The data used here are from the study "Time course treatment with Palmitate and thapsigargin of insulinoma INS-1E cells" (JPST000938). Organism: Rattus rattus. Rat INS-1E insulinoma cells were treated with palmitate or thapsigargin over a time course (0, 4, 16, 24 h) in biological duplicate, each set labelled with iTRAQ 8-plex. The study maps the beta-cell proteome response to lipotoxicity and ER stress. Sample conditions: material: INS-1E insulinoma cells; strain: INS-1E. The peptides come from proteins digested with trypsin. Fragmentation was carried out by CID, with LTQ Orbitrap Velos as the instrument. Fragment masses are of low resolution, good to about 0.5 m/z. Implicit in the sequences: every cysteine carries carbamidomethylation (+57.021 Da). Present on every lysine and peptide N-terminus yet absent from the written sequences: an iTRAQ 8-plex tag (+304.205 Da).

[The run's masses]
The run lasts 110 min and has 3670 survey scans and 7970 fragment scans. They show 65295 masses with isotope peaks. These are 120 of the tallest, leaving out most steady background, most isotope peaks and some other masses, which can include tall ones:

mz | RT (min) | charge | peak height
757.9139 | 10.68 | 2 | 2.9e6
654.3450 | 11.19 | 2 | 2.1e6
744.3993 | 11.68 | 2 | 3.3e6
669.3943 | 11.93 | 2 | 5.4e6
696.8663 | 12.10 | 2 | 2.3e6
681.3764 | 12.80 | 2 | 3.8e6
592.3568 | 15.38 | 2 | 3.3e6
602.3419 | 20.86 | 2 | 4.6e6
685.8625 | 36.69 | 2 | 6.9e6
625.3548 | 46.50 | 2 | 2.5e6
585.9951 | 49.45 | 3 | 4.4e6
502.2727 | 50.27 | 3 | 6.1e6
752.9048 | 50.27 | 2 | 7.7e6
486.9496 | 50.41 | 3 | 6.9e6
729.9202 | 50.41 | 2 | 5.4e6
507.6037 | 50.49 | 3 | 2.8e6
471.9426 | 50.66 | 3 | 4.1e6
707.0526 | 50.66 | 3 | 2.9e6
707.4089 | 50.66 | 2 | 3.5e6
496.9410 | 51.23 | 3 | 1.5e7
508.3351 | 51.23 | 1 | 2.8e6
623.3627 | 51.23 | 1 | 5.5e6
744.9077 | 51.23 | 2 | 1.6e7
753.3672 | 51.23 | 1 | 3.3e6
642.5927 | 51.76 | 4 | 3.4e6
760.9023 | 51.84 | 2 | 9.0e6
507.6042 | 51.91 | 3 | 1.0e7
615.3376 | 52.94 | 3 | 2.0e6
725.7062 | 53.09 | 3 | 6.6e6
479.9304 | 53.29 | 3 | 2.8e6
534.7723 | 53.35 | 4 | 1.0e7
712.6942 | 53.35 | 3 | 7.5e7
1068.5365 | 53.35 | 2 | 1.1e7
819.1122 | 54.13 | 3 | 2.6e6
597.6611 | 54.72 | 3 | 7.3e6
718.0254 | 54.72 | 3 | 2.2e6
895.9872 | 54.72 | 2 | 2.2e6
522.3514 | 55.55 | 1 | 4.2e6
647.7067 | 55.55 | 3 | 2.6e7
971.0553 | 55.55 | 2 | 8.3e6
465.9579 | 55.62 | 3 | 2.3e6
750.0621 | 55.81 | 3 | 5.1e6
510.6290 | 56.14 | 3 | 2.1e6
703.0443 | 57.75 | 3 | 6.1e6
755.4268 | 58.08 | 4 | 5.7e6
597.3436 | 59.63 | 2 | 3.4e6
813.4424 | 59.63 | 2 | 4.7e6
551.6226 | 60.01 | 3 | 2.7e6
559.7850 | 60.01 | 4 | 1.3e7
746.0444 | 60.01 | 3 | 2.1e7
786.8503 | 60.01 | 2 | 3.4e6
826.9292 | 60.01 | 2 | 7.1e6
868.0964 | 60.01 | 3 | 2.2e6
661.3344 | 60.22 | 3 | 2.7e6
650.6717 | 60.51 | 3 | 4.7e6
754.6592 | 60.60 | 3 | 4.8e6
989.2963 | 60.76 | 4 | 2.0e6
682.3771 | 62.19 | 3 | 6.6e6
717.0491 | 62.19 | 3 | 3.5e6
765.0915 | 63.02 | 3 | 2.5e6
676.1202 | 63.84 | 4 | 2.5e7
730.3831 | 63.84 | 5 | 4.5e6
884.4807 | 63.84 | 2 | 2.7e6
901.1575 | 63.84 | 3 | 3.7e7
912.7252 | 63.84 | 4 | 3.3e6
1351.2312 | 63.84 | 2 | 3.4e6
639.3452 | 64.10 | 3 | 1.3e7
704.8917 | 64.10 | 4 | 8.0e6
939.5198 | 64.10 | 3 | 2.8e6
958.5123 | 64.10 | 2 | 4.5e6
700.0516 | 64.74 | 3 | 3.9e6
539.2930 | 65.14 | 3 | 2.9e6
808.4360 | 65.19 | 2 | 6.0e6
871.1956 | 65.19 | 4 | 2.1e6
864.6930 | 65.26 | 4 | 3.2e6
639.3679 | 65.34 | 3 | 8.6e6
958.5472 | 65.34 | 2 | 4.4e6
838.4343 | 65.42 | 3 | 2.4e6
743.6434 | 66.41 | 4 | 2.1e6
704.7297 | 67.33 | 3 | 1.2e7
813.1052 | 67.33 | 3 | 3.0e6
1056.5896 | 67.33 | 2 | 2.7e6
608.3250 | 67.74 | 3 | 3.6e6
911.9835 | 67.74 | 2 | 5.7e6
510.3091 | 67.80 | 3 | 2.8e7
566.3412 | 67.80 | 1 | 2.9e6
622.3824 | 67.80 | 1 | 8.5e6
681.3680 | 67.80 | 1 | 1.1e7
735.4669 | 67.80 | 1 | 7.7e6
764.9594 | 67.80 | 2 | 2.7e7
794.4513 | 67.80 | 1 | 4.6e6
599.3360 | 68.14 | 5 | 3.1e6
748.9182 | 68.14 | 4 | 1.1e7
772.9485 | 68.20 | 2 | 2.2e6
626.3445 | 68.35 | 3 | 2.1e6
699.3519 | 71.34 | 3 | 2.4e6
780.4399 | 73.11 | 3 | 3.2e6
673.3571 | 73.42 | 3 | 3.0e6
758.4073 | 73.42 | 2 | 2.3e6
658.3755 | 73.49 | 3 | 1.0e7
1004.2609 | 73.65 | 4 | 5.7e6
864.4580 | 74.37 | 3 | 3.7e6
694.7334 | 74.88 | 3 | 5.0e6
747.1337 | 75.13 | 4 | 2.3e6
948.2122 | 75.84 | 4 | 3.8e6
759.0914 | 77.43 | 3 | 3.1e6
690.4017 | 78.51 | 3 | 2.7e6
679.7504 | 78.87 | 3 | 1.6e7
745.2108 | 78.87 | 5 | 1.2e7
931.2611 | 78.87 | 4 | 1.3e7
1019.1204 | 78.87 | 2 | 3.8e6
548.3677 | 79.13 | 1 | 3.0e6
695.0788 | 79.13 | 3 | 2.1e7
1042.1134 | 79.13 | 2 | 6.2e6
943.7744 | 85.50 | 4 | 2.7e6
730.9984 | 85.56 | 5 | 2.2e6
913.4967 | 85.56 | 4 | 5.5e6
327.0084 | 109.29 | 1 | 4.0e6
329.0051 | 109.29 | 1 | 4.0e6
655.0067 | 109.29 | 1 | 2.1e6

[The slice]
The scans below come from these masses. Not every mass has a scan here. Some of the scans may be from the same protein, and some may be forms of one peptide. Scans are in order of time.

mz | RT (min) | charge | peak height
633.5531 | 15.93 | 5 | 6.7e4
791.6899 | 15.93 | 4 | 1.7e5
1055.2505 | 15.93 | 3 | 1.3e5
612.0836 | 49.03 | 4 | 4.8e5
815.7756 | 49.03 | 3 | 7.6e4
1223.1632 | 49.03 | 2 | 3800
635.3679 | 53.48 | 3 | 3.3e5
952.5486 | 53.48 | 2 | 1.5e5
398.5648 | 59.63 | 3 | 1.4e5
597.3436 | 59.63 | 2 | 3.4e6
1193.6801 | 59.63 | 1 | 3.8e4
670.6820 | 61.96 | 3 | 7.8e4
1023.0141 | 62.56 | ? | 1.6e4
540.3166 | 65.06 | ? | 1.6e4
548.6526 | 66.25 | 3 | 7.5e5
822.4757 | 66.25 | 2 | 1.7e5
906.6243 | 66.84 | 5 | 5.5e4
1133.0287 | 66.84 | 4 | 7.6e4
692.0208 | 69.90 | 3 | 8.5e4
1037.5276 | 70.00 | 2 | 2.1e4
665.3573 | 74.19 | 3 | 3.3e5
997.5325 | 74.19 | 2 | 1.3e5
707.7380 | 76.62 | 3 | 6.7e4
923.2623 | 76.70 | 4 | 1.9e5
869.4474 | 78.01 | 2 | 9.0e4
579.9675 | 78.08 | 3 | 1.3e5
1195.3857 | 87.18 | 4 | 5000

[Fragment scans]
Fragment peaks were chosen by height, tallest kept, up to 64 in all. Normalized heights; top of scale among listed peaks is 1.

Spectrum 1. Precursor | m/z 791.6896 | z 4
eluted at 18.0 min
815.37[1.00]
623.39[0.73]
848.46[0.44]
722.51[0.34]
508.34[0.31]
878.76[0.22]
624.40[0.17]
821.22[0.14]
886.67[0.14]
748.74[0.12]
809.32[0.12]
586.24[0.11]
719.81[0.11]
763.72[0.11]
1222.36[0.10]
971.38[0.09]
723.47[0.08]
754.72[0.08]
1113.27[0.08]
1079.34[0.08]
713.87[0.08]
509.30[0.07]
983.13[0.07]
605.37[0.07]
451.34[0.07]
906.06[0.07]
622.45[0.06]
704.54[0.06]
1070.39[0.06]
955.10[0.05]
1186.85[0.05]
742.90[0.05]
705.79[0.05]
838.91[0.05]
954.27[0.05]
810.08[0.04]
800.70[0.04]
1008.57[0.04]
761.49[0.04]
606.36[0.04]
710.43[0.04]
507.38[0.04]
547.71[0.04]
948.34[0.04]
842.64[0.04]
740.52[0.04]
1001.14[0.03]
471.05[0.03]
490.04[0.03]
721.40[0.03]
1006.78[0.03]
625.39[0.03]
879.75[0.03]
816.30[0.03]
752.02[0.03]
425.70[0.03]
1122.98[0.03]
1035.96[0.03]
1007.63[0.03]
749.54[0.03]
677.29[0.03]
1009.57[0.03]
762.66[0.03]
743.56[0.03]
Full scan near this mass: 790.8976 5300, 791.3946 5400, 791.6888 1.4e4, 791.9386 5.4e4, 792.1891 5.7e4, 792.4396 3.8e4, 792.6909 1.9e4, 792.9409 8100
Assignments: y1 +K (451.34), y2 +G (508.34), y3 +N (622.45), y4 +V (721.40), b5^2 (763.72), b6^2 +D (821.22), b7^2 +D (878.76), b9^2 +GQ (971.38), b11^2 +SE (1079.34), b11^3 (719.81), b12^3 +S (748.74), b13^2 +Q (1186.85), b14^2 +A (1222.36), b14^3 (815.37), b15^3 +V (848.46), y3-NH3 (605.37), b5-H2O^2 (754.72), y2+i (509.30)
Interpretation: KIQKDDDGQSESQAVNGK
Certainty: 0.90
Next best: n/a
Source protein: Chromogranin-A (Chga, P10354, Rattus norvegicus)

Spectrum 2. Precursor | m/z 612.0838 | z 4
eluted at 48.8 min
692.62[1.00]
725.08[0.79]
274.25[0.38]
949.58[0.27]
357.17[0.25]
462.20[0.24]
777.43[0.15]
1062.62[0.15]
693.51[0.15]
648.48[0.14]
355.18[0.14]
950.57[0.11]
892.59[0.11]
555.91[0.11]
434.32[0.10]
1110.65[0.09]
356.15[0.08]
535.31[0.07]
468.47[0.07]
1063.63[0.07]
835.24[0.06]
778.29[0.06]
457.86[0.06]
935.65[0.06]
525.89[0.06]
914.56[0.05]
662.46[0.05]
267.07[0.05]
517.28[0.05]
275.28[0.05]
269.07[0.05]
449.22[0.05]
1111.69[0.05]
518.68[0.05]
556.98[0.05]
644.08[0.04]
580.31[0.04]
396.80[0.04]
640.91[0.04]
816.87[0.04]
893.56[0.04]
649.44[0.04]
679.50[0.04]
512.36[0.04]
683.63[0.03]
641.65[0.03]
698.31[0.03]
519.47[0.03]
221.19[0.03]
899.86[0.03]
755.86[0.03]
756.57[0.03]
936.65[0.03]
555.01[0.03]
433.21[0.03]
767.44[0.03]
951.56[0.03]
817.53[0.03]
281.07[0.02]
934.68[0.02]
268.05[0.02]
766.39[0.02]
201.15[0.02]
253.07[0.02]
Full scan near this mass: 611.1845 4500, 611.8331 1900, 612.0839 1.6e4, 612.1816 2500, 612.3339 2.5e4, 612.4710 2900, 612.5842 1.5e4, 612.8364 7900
Assignments: y2 +VR (274.25), y6 (935.65), y7^2 +D (525.89), y9^2 +VH (644.08), y10^2 +P (692.62), y10^3 (462.20), y13^2 +DGL (835.24), b1 +E (434.32), b2 +T (535.31), b3 +L (648.48), b5 +ED (892.59), b6 +G (949.58), b7 +L (1062.62), b15^3 (725.08), b4 or y12^2 (777.43), b3+i (649.44), b5+i (893.56), y6+i (936.65), b6+i (950.57), b7+i (1063.63)
Interpretation: ETLEDGLPVHDGKGDVR
Certainty: 0.99
Next best: n/a
Source protein: Heme oxygenase 2 (Hmox2, P23711, Rattus norvegicus)

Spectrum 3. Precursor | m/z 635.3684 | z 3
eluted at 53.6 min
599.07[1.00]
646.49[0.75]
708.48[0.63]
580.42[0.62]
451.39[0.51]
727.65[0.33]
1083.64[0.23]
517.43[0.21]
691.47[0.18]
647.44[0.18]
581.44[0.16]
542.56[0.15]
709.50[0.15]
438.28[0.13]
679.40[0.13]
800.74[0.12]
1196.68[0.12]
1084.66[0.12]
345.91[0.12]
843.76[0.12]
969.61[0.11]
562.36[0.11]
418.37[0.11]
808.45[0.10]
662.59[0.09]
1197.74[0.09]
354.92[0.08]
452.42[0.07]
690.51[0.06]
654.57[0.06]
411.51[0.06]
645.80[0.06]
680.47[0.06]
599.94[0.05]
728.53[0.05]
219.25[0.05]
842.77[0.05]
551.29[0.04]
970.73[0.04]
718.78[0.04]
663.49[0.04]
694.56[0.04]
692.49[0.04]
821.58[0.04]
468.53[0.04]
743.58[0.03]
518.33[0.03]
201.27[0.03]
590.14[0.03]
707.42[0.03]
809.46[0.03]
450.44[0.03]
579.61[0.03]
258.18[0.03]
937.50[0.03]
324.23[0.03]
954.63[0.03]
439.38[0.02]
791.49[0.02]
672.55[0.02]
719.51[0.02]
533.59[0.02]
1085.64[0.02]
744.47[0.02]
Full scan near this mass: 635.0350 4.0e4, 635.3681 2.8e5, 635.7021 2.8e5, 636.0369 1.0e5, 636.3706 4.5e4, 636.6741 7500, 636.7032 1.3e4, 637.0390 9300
Assignments: y1 +K (451.39), y2 +E (580.42), y3 +Q (708.48), y3^2 (354.92), y4 +I (821.58), y5^2 +N (468.53), y9^2 (694.56), b1 +I (418.37), b2 +V (517.43), b3 +E (646.49), b4 +P (743.58), b6 +PE (969.61), b7 +N (1083.64), b7^2 (542.56), b8 +I (1196.68), b8^2 (599.07), b10^2 +QE (727.65), y2-H2O (562.36), y3-H2O (690.51), y3-NH3 (691.47), y1+i (452.42), b2+i (518.33), b3+i (647.44), y3-NH3+i (692.49), y3+i (709.50), b4+i (744.47), b6+i (970.73), b7+i (1084.66), b8+i (1197.74)
Interpretation: IVEPPENIQEK
Certainty: 0.99
Next best: n/a
Source protein: CCR4-NOT transcription complex, subunit 1 (Cnot1, G3V7M0, Rattus norvegicus)

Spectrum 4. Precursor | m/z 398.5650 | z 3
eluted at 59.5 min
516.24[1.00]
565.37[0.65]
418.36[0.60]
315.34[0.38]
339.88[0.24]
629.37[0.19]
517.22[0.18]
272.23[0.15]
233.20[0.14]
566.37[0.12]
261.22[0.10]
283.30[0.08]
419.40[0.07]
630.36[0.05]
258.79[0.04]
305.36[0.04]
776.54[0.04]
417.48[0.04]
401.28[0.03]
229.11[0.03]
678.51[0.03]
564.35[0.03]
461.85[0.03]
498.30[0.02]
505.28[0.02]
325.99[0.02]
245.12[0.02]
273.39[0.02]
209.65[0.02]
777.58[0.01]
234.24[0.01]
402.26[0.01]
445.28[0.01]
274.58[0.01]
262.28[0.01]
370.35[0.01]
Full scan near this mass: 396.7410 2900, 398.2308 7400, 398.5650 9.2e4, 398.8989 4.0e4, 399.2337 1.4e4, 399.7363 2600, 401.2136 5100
Assignments: y2 +PR (272.23), y3 +E (401.28), y4 +D (516.24), y4^2 (258.79), y5 +I (629.37), y5^2 (315.34), y6 +F (776.54), b1 +L (418.36), b2 +F (565.37), b3 +I (678.51), b3^2 (339.88), b5^2 +DE (461.85), y4-H2O (498.30), y3+i (402.26), b1+i (419.40), y4+i (517.22), b2+i (566.37), y5+i (630.36), y6+i (777.58)
Interpretation: LFIDEPR
Certainty: 0.99
Next best: n/a
Source protein: Alanine--tRNA ligase, cytoplasmic (Aars1, P50475, Rattus norvegicus)

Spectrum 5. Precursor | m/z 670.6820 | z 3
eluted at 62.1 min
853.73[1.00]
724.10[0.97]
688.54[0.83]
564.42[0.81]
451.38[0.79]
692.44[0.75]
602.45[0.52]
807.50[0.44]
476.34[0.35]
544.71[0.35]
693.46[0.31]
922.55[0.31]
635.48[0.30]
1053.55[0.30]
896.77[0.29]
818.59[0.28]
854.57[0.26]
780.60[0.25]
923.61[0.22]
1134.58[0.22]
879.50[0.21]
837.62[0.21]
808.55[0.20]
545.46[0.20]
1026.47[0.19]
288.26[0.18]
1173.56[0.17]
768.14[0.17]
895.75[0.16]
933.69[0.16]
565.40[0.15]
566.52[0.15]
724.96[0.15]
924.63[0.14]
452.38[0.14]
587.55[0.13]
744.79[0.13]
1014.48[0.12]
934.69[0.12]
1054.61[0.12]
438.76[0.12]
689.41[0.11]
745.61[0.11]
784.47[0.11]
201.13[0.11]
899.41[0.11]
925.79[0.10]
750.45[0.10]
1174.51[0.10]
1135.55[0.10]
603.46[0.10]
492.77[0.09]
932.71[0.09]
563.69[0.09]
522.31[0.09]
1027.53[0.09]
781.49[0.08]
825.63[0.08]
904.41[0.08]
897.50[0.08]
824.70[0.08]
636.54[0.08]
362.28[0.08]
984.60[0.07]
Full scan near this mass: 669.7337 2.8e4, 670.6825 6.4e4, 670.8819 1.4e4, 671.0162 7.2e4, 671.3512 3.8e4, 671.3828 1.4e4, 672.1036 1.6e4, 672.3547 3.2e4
Assignments: y4 (522.31), y5 +I (635.48), y6 +G (692.44), y7 +D (807.50), y8 +D (922.55), y10 +PD (1134.58), y13^2 +PFR (768.14), b1 +G (362.28), b2 +N (476.34), b5^2 +PFR (438.76), b7^2 +PD (544.71), b8^2 +D (602.45), b10^2 +DG (688.54), b11^2 +I (744.79), b12^2 +F (818.59), y5+i (636.54), y6+i (693.46), y7+i (808.55), y8+i (923.61), y10+i (1135.55)
Interpretation: GNPFRPDDDGIFVTR
Certainty: 0.99
Next best: n/a
Source protein: Erbin (Erbin, A0A8I6AE43, Rattus norvegicus)

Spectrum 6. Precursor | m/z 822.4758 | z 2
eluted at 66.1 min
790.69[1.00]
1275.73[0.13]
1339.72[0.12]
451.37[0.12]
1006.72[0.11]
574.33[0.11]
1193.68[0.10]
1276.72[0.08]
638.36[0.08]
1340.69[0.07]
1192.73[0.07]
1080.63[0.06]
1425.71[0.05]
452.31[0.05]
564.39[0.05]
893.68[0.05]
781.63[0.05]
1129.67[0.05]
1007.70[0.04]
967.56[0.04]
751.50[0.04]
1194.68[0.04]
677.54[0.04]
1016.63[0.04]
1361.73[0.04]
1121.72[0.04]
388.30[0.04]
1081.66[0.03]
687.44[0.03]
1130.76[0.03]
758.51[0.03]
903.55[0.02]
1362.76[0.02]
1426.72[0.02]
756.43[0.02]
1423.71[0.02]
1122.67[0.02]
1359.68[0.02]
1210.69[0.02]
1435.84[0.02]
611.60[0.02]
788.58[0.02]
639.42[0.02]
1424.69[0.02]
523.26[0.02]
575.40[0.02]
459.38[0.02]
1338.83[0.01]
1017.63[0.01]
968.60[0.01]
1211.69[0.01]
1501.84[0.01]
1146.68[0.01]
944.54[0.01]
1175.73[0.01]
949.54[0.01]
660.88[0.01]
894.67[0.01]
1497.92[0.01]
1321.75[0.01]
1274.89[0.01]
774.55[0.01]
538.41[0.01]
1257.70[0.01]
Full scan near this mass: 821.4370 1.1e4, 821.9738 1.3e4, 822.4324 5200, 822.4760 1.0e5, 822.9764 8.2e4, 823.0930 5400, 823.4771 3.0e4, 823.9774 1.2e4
Assignments: y1 +K (451.37), y2 +L (564.39), y3 +L (677.54), y5 +SE (893.68), y6 +L (1006.72), y7 +D (1121.72), y8 +A (1192.73), b1 +M(ox) (452.31), b3 +AD (638.36), b4 +L (751.50), b6 +SE (967.56), b7 +L (1080.63), b8 +L (1193.68), b3+i (639.42), y5+i (894.67), b6+i (968.60), y6+i (1007.70), b7+i (1081.66), y7+i (1122.67), b8+i (1194.68)
Interpretation: M(ox)ADLSELLK
Certainty: 0.99
Next best: n/a
Source protein: Heme oxygenase 2 (Hmox2, P23711, Rattus norvegicus)

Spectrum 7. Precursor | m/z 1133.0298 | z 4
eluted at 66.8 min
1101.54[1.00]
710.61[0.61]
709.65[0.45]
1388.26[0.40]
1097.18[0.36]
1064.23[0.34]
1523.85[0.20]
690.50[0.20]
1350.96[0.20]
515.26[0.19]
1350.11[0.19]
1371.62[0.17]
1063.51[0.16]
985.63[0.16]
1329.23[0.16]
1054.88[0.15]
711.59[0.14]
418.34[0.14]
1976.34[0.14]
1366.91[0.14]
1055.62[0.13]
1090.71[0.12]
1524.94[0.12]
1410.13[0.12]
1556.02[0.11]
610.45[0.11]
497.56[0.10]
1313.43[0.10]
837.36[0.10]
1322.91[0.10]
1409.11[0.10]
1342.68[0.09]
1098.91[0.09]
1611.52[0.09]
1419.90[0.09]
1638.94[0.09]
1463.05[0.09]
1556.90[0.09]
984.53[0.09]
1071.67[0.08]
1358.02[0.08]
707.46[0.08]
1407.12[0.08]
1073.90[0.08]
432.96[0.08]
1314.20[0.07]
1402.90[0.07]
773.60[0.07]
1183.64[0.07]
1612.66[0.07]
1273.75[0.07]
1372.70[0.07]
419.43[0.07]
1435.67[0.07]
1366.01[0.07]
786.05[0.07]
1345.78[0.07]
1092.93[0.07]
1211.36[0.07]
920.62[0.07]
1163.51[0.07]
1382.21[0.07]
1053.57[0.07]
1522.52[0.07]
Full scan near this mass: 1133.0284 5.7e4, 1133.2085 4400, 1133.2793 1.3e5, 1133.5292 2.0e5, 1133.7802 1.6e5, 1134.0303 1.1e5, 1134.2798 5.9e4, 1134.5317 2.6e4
Assignments: y4 (515.26), y7^2 +AYD (432.96), y8^2 +E (497.56), y10^2 +PE (610.45), y12 +LS (1419.90), y12^2 (710.61), y18^2 (1063.51), y36^3 (1342.68), y37^3 +S (1371.62), b1 +L (418.34), b4 +SGQ (690.50), b5 +M(ox) (837.36), b6 +F (984.53), b7 +S (1071.67), b26^2 (1556.02), b7-H2O (1053.57)
Interpretation: LSGQM(ox)FSTGSGNTYAYGVM(ox)DSGYRQDLSPEEAYDLARR
Certainty: 0.90
Next best: n/a
Source protein: Proteasome subunit beta type-8 (Psmb8, P28064, Rattus norvegicus)

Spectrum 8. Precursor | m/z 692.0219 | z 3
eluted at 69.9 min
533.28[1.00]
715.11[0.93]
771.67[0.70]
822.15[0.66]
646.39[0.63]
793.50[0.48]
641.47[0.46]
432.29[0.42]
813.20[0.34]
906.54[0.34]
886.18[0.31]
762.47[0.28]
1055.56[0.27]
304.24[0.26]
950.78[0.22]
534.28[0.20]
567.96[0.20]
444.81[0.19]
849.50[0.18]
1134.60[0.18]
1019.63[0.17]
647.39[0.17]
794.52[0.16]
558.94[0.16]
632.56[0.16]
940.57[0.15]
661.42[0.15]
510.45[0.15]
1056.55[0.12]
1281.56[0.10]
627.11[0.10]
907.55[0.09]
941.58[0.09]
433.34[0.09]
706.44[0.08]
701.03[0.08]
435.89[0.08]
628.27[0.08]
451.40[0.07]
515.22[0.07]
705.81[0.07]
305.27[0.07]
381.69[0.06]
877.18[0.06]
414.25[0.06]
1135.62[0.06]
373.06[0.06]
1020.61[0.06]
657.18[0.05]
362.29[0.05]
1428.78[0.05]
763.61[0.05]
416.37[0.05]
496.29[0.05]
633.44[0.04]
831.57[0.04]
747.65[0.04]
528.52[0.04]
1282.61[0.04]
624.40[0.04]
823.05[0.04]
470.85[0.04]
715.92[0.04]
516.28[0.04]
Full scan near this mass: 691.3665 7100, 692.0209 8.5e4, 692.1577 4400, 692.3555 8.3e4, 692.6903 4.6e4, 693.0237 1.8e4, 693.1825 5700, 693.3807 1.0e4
Assignments: y2 +ER (304.24), y3 +Q (432.29), y5 +IT (646.39), y6 +F (793.50), y7 +F (940.57), y7^2 (470.85), y8 +D (1055.56), y8^2 (528.52), y11^2 +SGI (657.18), b1 +G (362.29), b4 +GNQ (661.42), b5 +T (762.47), b6 +S (849.50), b7 +G (906.54), b8 +I (1019.63), b8^2 (510.45), b9 +D (1134.60), b9^2 (567.96), b10 +F (1281.56), b10^2 (641.47), b11 +F (1428.78), b11^2 (715.11), b13^2 +IT (822.15), b14^2 +Q (886.18), b15^2 +E (950.78), y3-H2O (414.25), b6-H2O (831.57), b9-H2O^2 (558.94), b10-H2O^2 (632.56), b13-H2O^2 (813.20), b14-H2O^2 (877.18), y4 or b3 (533.28), y13^2 or b12^2 (771.67), y3+i (433.34), y5+i (647.39), b5+i (763.61), y6+i (794.52), b7+i (907.55), y7+i (941.58), b8+i (1020.61), y8+i (1056.55), b9+i (1135.62), b10+i (1282.61)
Interpretation: GGNQTSGIDFFITQER
Certainty: 0.99
Next best: n/a
Source protein: Nonsense-mediated mRNA decay factor SMG9 (Smg9, Q5PQS6, Rattus norvegicus)

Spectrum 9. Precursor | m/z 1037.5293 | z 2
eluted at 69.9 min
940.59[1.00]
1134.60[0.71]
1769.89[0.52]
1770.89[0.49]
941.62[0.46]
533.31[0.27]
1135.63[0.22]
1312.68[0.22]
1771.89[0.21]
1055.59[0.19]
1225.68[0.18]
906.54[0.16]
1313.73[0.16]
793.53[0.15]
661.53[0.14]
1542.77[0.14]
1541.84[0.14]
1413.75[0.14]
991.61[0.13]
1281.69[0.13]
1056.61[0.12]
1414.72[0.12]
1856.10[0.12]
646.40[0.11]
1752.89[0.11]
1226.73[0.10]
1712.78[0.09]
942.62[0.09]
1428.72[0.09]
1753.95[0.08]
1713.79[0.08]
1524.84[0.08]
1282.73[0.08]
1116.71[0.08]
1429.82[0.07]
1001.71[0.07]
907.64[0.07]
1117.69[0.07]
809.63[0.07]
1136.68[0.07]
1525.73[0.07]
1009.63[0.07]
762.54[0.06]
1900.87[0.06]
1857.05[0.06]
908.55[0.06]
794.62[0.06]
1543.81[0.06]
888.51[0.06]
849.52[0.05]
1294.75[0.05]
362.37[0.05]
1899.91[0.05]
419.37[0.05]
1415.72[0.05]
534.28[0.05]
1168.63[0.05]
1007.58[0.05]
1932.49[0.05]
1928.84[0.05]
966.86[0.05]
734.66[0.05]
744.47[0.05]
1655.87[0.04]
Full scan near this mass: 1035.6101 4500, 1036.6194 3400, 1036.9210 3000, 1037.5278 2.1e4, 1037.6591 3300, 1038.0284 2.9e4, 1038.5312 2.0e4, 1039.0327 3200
The same neutral mass as scan 8, in a different charge state and at about the same time. Shared peaks include that scan's b7, b9, b10, b11, y5, y6, y7 and y8.
Assignments: y5 (646.40), y6 +F (793.53), y7 +F (940.59), y8 +D (1055.59), y9 +I (1168.63), y10 +G (1225.68), y11 +S (1312.68), y12 +T (1413.75), y14 +NQ (1655.87), y15 +G (1712.78), b1 +G (362.37), b2 +G (419.37), b4 +NQ (661.53), b5 +T (762.54), b6 +S (849.52), b7 +G (906.54), b9 +ID (1134.60), b10 +F (1281.69), b11 +F (1428.72), b15 (1899.91), y11-H2O (1294.75), b5-H2O (744.47), b7-H2O (888.51), b8-H2O (1001.71), b9-H2O (1116.71), b14-H2O (1752.89), a8 (991.61), y4 or b3 (533.31), y13 or b12 (1541.84), y6+i (794.62), b7+i (907.64), y7+i (941.62), y8+i (1056.61), b9+i (1135.63), y10+i (1226.73), b10+i (1282.73), y11+i (1313.73), y12+i (1414.72), b11+i (1429.82), y15+i (1713.79), b15+i (1900.87)
Interpretation: GGNQTSGIDFFITQER
Certainty: 0.99
Next best: n/a
Source protein: Nonsense-mediated mRNA decay factor SMG9 (Smg9, Q5PQS6, Rattus norvegicus)

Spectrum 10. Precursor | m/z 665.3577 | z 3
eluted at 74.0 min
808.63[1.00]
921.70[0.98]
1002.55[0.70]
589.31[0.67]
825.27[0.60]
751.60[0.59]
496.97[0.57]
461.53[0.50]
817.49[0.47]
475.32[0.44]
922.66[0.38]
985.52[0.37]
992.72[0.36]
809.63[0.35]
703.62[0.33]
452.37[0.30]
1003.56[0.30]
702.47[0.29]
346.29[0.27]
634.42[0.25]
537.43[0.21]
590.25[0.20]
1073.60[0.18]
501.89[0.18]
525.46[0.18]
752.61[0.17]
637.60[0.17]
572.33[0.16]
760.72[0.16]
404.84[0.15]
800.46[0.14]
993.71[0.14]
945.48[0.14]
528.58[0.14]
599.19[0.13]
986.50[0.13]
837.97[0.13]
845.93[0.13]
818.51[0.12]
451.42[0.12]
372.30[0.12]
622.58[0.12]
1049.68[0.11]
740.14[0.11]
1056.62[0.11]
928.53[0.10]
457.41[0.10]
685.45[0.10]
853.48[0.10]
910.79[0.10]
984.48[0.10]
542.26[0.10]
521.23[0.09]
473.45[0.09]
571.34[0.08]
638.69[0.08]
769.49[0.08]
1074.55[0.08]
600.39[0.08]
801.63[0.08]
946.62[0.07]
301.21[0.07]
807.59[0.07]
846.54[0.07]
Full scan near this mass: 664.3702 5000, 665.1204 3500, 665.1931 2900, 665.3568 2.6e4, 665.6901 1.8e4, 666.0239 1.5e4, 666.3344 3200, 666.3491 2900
Assignments: y3 +GNR (346.29), y4 +E (475.32), y5 +N (589.31), y6 +L (702.47), y7 +D (817.49), y8 +Q (945.48), y8^2 (473.45), y9 +G (1002.55), y9^2 (501.89), y10 +A (1073.60), y10^2 (537.43), y12^2 +GI (622.58), b1 +F (452.37), b4 +SLV (751.60), b5 +G (808.63), b6 +I (921.70), b7 +A (992.72), b8 +G (1049.68), b8^2 (525.46), b11^2 +QDL (703.62), b12^2 +N (760.72), b13^2 +E (825.27), b14^2 +G (853.48), b15^2 +N (910.79), y5-H2O (571.34), y5-NH3 (572.33), y6-NH3 (685.45), y7-NH3 (800.46), y8-NH3 (928.53), y10-NH3 (1056.62), y5+i (590.25), b4+i (752.61), y7-NH3+i (801.63), b5+i (809.63), y7+i (818.51), b6+i (922.66), y8+i (946.62), b7+i (993.71), y9+i (1003.56), y10+i (1074.55)
Interpretation: FSLVGIAGQDLNEGNR
Certainty: 0.99
Next best: n/a
Source protein: Lymphocyte cytosolic protein 1 (Lcp1, A0A8I6G984, Rattus norvegicus)

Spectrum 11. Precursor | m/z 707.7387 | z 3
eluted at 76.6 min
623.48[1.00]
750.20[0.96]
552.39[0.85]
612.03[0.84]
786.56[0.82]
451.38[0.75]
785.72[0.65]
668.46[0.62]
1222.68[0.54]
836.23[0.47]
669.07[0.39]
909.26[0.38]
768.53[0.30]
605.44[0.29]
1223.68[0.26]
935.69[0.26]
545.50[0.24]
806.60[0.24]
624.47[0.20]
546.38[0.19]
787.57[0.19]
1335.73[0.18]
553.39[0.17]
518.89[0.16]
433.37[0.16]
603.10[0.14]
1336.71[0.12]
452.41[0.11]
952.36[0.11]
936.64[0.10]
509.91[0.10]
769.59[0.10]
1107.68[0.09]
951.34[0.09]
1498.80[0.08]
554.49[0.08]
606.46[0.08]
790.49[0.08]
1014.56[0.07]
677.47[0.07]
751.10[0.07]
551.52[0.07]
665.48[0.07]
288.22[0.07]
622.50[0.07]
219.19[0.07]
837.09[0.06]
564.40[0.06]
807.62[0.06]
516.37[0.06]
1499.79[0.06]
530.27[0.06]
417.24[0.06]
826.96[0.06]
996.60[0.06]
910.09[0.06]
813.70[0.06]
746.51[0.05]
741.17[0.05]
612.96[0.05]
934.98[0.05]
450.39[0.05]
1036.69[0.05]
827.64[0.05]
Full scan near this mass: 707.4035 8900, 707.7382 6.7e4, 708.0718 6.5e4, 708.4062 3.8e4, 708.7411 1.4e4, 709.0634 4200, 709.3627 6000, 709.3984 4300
Assignments: y1 +K (451.38), y2 +T (552.39), y3 +A (623.48), y4 +Y (786.56), y5^2 +L (450.39), y6 +D (1014.56), b1 +Q (433.37), b4 +LFL (806.60), b5 +E (935.69), b6 +T (1036.69), b6^2 (518.89), b7 +A (1107.68), b8 +D (1222.68), b8^2 (612.03), b9 +L (1335.73), b9^2 (668.46), b10 +Y (1498.80), b10^2 (750.20), b11^2 +A (785.72), b12^2 +T (836.23), y3-H2O (605.44), y4-H2O (768.53), y6-H2O (996.60), b6-H2O^2 (509.91), b7-H2O^2 (545.50), b8-H2O^2 (603.10), b10-H2O^2 (741.17), b12-H2O^2 (826.96), a3 (665.48), y1+i (452.41), y2+i (553.39), y3+i (624.47), y4-H2O+i (769.59), y4+i (787.57), b4+i (807.62), b5+i (936.64), b8+i (1223.68), b9+i (1336.71), b10+i (1499.79)
Interpretation: QLFLETADLYATK
Certainty: 0.99
Next best: n/a
Source protein: G protein-coupled receptor 89 (Predicted), isoform CRA_b (Gpr89b, A6K3A0, Rattus norvegicus)

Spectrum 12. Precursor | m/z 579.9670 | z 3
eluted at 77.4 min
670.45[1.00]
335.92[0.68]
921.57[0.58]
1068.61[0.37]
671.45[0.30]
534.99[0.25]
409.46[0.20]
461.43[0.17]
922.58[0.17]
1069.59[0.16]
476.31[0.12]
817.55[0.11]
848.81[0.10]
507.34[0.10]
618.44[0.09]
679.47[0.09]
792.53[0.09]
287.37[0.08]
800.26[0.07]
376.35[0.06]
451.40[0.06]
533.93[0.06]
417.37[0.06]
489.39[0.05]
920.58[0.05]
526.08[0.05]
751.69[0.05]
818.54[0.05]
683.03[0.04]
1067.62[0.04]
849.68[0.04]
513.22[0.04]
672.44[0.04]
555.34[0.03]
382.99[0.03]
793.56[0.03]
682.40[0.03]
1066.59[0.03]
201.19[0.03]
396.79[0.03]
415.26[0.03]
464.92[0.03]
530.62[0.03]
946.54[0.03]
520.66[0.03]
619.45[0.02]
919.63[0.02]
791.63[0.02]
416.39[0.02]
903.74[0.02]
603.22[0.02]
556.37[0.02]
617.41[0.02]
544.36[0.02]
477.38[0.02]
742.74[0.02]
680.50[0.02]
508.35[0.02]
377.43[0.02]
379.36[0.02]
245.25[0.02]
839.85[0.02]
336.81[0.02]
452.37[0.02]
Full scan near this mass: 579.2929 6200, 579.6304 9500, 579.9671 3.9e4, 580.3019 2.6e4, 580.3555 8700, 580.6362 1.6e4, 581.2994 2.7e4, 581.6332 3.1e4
Assignments: y3 +FGR (379.36), y4 +P (476.31), y6 +PP (670.45), y6^2 (335.92), y7 +F (817.55), y7^2 (409.46), y8 +E (946.54), b1 +W(ox) (507.34), b3 +GD (679.47), b4 +I (792.53), b5 +E (921.57), b5^2 (461.43), b6 +F (1068.61), b6^2 (534.99), y4+i (477.38), b1+i (508.35), y6+i (671.45), b4+i (793.56), y7+i (818.54), b5+i (922.58), b6+i (1069.59)
Interpretation: W(ox)GDIEFPPPFGR
Certainty: 0.90
Next best: n/a
Source protein: ATP-citrate synthase (Acly, P16638, Rattus norvegicus)

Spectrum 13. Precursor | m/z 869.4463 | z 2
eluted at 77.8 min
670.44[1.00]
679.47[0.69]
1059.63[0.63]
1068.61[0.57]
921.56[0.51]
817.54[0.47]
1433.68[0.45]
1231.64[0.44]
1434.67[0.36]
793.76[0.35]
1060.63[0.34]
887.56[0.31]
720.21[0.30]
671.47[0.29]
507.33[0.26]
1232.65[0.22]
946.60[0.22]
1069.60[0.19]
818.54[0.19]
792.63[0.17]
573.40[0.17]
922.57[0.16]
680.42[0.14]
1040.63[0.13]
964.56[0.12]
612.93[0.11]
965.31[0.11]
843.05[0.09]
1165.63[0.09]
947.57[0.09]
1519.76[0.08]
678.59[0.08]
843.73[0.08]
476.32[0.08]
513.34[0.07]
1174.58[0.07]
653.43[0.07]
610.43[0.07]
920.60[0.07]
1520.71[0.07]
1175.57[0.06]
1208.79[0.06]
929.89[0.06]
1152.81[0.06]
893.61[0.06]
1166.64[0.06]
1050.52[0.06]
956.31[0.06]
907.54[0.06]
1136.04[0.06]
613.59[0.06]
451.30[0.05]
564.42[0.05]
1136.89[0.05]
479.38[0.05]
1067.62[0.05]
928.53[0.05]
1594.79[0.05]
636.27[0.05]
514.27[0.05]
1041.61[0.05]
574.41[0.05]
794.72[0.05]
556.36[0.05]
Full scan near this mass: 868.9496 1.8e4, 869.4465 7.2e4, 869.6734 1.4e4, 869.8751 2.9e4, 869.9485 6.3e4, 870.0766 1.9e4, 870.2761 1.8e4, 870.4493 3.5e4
The same neutral mass as scan 12, in a different charge state and at about the same time. Recurring here: that scan's b3, b4, b5, b6, y4, y6, y7 and y8.
Assignments: y4 (476.32), y5 +P (573.40), y6 +P (670.44), y7 +F (817.54), y8 +E (946.60), y9 +I (1059.63), y10 +D (1174.58), y11 +G (1231.64), b1 +W(ox) (507.33), b2 +G (564.42), b3 +D (679.47), b4 +I (792.63), b5 +E (921.56), b6 +F (1068.61), b7 +P (1165.63), y5-NH3 (556.36), y6-NH3 (653.43), y8-H2O (928.53), b6-H2O (1050.52), a1 (479.38), a5 (893.61), a6 (1040.63), y5+i (574.41), y6+i (671.47), b3+i (680.42), y7+i (818.54), b5+i (922.57), y8+i (947.57), y9+i (1060.63), b6+i (1069.60), b7+i (1166.64), y10+i (1175.57), y11+i (1232.65)
Interpretation: W(ox)GDIEFPPPFGR
Certainty: 0.90
Next best: n/a
Source protein: ATP-citrate synthase (Acly, P16638, Rattus norvegicus)

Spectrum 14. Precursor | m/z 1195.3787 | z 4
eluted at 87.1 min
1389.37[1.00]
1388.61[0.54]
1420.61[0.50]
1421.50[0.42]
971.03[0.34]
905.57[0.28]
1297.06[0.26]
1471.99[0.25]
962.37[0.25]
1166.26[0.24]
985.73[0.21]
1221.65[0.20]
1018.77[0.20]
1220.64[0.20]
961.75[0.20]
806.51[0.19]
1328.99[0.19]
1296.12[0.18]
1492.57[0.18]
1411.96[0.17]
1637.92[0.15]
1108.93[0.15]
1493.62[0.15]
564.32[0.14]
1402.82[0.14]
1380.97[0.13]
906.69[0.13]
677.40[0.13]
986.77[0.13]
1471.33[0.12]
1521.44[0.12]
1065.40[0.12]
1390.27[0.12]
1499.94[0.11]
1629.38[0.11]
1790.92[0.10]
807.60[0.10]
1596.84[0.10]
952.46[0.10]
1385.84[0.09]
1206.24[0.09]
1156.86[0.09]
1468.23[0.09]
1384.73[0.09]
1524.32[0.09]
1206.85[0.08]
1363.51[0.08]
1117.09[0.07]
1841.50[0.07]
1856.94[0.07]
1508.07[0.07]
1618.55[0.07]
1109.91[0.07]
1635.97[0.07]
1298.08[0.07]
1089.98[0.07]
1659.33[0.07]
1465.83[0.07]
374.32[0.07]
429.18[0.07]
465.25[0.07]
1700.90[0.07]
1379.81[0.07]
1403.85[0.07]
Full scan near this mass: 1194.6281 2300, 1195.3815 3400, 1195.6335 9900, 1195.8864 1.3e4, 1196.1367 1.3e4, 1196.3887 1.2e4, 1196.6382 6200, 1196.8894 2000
Assignments: y7^2 (429.18), y8 +E (985.73), y13 (1499.94), y21^2 (1206.24), y25^2 (1420.61), b1 +C (465.25), b2 +V (564.32), b3 +L (677.40), b4 +E (806.51), b5 +V (905.57), b6 +I (1018.77), b8 +SD (1220.64), b11 +SLS (1508.07), b12^2 +K (971.03), y12-H2O (1380.97), b10-H2O (1402.82), b4+i (807.60), b5+i (906.69), y8+i (986.77), b10-H2O+i (1403.85)
Interpretation: CVLEVISDSLSKPSPM(ox)PVSPECLETLQGDERVLSILR
Certainty: 0.90
Next best: n/a
Source protein: Chromogranin-A (Chga, P10354, Rattus norvegicus)

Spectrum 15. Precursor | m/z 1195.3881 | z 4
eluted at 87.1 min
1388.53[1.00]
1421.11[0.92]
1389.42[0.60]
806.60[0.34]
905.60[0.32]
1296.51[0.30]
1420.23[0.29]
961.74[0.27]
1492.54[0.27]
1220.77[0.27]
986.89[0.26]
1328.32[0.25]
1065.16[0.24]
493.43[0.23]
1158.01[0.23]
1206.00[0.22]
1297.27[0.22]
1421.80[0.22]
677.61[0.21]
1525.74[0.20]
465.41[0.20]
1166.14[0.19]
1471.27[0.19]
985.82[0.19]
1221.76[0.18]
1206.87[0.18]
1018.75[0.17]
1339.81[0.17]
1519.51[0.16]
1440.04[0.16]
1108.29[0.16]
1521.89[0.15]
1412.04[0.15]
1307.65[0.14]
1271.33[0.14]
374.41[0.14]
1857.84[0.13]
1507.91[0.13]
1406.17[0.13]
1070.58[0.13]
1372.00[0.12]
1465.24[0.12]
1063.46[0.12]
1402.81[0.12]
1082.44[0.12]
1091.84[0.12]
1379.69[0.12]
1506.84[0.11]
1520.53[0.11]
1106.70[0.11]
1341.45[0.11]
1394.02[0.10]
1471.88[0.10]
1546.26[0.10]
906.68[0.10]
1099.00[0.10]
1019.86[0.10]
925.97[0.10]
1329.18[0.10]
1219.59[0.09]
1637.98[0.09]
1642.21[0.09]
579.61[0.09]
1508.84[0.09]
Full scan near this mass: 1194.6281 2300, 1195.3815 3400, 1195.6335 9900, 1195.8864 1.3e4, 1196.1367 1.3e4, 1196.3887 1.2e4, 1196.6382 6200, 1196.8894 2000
The same precursor as scan 14 and at about the same time. Recurring here: that scan's b1, b3, b4, b5, b6, b8, b11 and y8.
Assignments: y8 (985.82), y8^2 (493.43), y10^2 +GD (579.61), y19^2 (1108.29), y20^2 +V (1158.01), y23^2 +PM(ox)P (1328.32), y24^2 +S (1372.00), y35^3 (1406.17), b1 +C (465.41), b3 +VL (677.61), b4 +E (806.60), b5 +V (905.60), b6 +I (1018.75), b8 +SD (1220.77), b11 +SLS (1507.91), b22^2 (1519.51), b5+i (906.68), b6+i (1019.86), b8+i (1221.76), b11+i (1508.84)
Interpretation: CVLEVISDSLSKPSPM(ox)PVSPECLETLQGDERVLSILR
Certainty: 0.99
Next best: n/a
Source protein: Chromogranin-A (Chga, P10354, Rattus norvegicus)

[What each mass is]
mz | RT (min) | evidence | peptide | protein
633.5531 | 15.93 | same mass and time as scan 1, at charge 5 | KIQKDDDGQSESQAVNGK | Chga
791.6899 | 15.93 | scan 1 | KIQKDDDGQSESQAVNGK | Chga
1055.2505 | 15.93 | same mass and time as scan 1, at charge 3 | KIQKDDDGQSESQAVNGK | Chga
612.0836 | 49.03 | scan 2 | ETLEDGLPVHDGKGDVR | Hmox2
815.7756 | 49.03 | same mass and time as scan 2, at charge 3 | ETLEDGLPVHDGKGDVR | Hmox2
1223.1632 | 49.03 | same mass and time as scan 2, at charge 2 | ETLEDGLPVHDGKGDVR | Hmox2
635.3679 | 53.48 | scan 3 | IVEPPENIQEK | Cnot1
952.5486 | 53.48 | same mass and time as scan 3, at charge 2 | IVEPPENIQEK | Cnot1
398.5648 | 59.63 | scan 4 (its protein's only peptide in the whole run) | LFIDEPR | Aars1 (rests on one peptide)
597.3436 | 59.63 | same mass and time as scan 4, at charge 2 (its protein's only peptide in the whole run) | LFIDEPR | Aars1 (rests on one peptide)
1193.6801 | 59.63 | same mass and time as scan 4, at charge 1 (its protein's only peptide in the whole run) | LFIDEPR | Aars1 (rests on one peptide)
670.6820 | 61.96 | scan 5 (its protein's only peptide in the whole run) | GNPFRPDDDGIFVTR | Erbin (rests on one peptide)
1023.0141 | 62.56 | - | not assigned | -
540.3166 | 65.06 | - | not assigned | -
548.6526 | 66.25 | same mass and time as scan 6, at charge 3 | M(ox)ADLSELLK | Hmox2
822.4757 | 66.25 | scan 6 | M(ox)ADLSELLK | Hmox2
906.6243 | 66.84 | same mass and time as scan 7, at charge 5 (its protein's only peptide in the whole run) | LSGQM(ox)FSTGSGNTYAYGVM(ox)DSGYRQDLSPEEAYDLARR | Psmb8 (rests on one peptide)
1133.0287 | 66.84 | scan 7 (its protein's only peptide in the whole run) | LSGQM(ox)FSTGSGNTYAYGVM(ox)DSGYRQDLSPEEAYDLARR | Psmb8 (rests on one peptide)
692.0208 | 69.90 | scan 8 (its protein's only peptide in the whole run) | GGNQTSGIDFFITQER | Smg9 (rests on one peptide)
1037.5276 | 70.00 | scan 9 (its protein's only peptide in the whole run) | GGNQTSGIDFFITQER | Smg9 (rests on one peptide)
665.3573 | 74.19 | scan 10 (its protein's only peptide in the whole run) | FSLVGIAGQDLNEGNR | Lcp1 (rests on one peptide)
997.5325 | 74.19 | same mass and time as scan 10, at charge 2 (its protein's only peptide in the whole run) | FSLVGIAGQDLNEGNR | Lcp1 (rests on one peptide)
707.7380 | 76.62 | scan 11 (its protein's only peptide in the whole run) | QLFLETADLYATK | Gpr89b (rests on one peptide)
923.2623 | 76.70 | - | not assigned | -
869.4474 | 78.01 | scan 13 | W(ox)GDIEFPPPFGR | Acly
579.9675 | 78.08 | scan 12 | W(ox)GDIEFPPPFGR | Acly
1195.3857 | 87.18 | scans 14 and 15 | CVLEVISDSLSKPSPM(ox)PVSPECLETLQGDERVLSILR | Chga

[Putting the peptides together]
- Scans 1, 14 and 15: 2 peptides of Chromogranin-A (Chga, P10354, Rattus norvegicus). These scans cover residues 35-71 and 277-294 of its 466 residues.
- Scans 2 and 6: 2 peptides of Heme oxygenase 2 (Hmox2, P23711, Rattus norvegicus). These scans cover residues 29-37 and 246-262 of its 315 residues.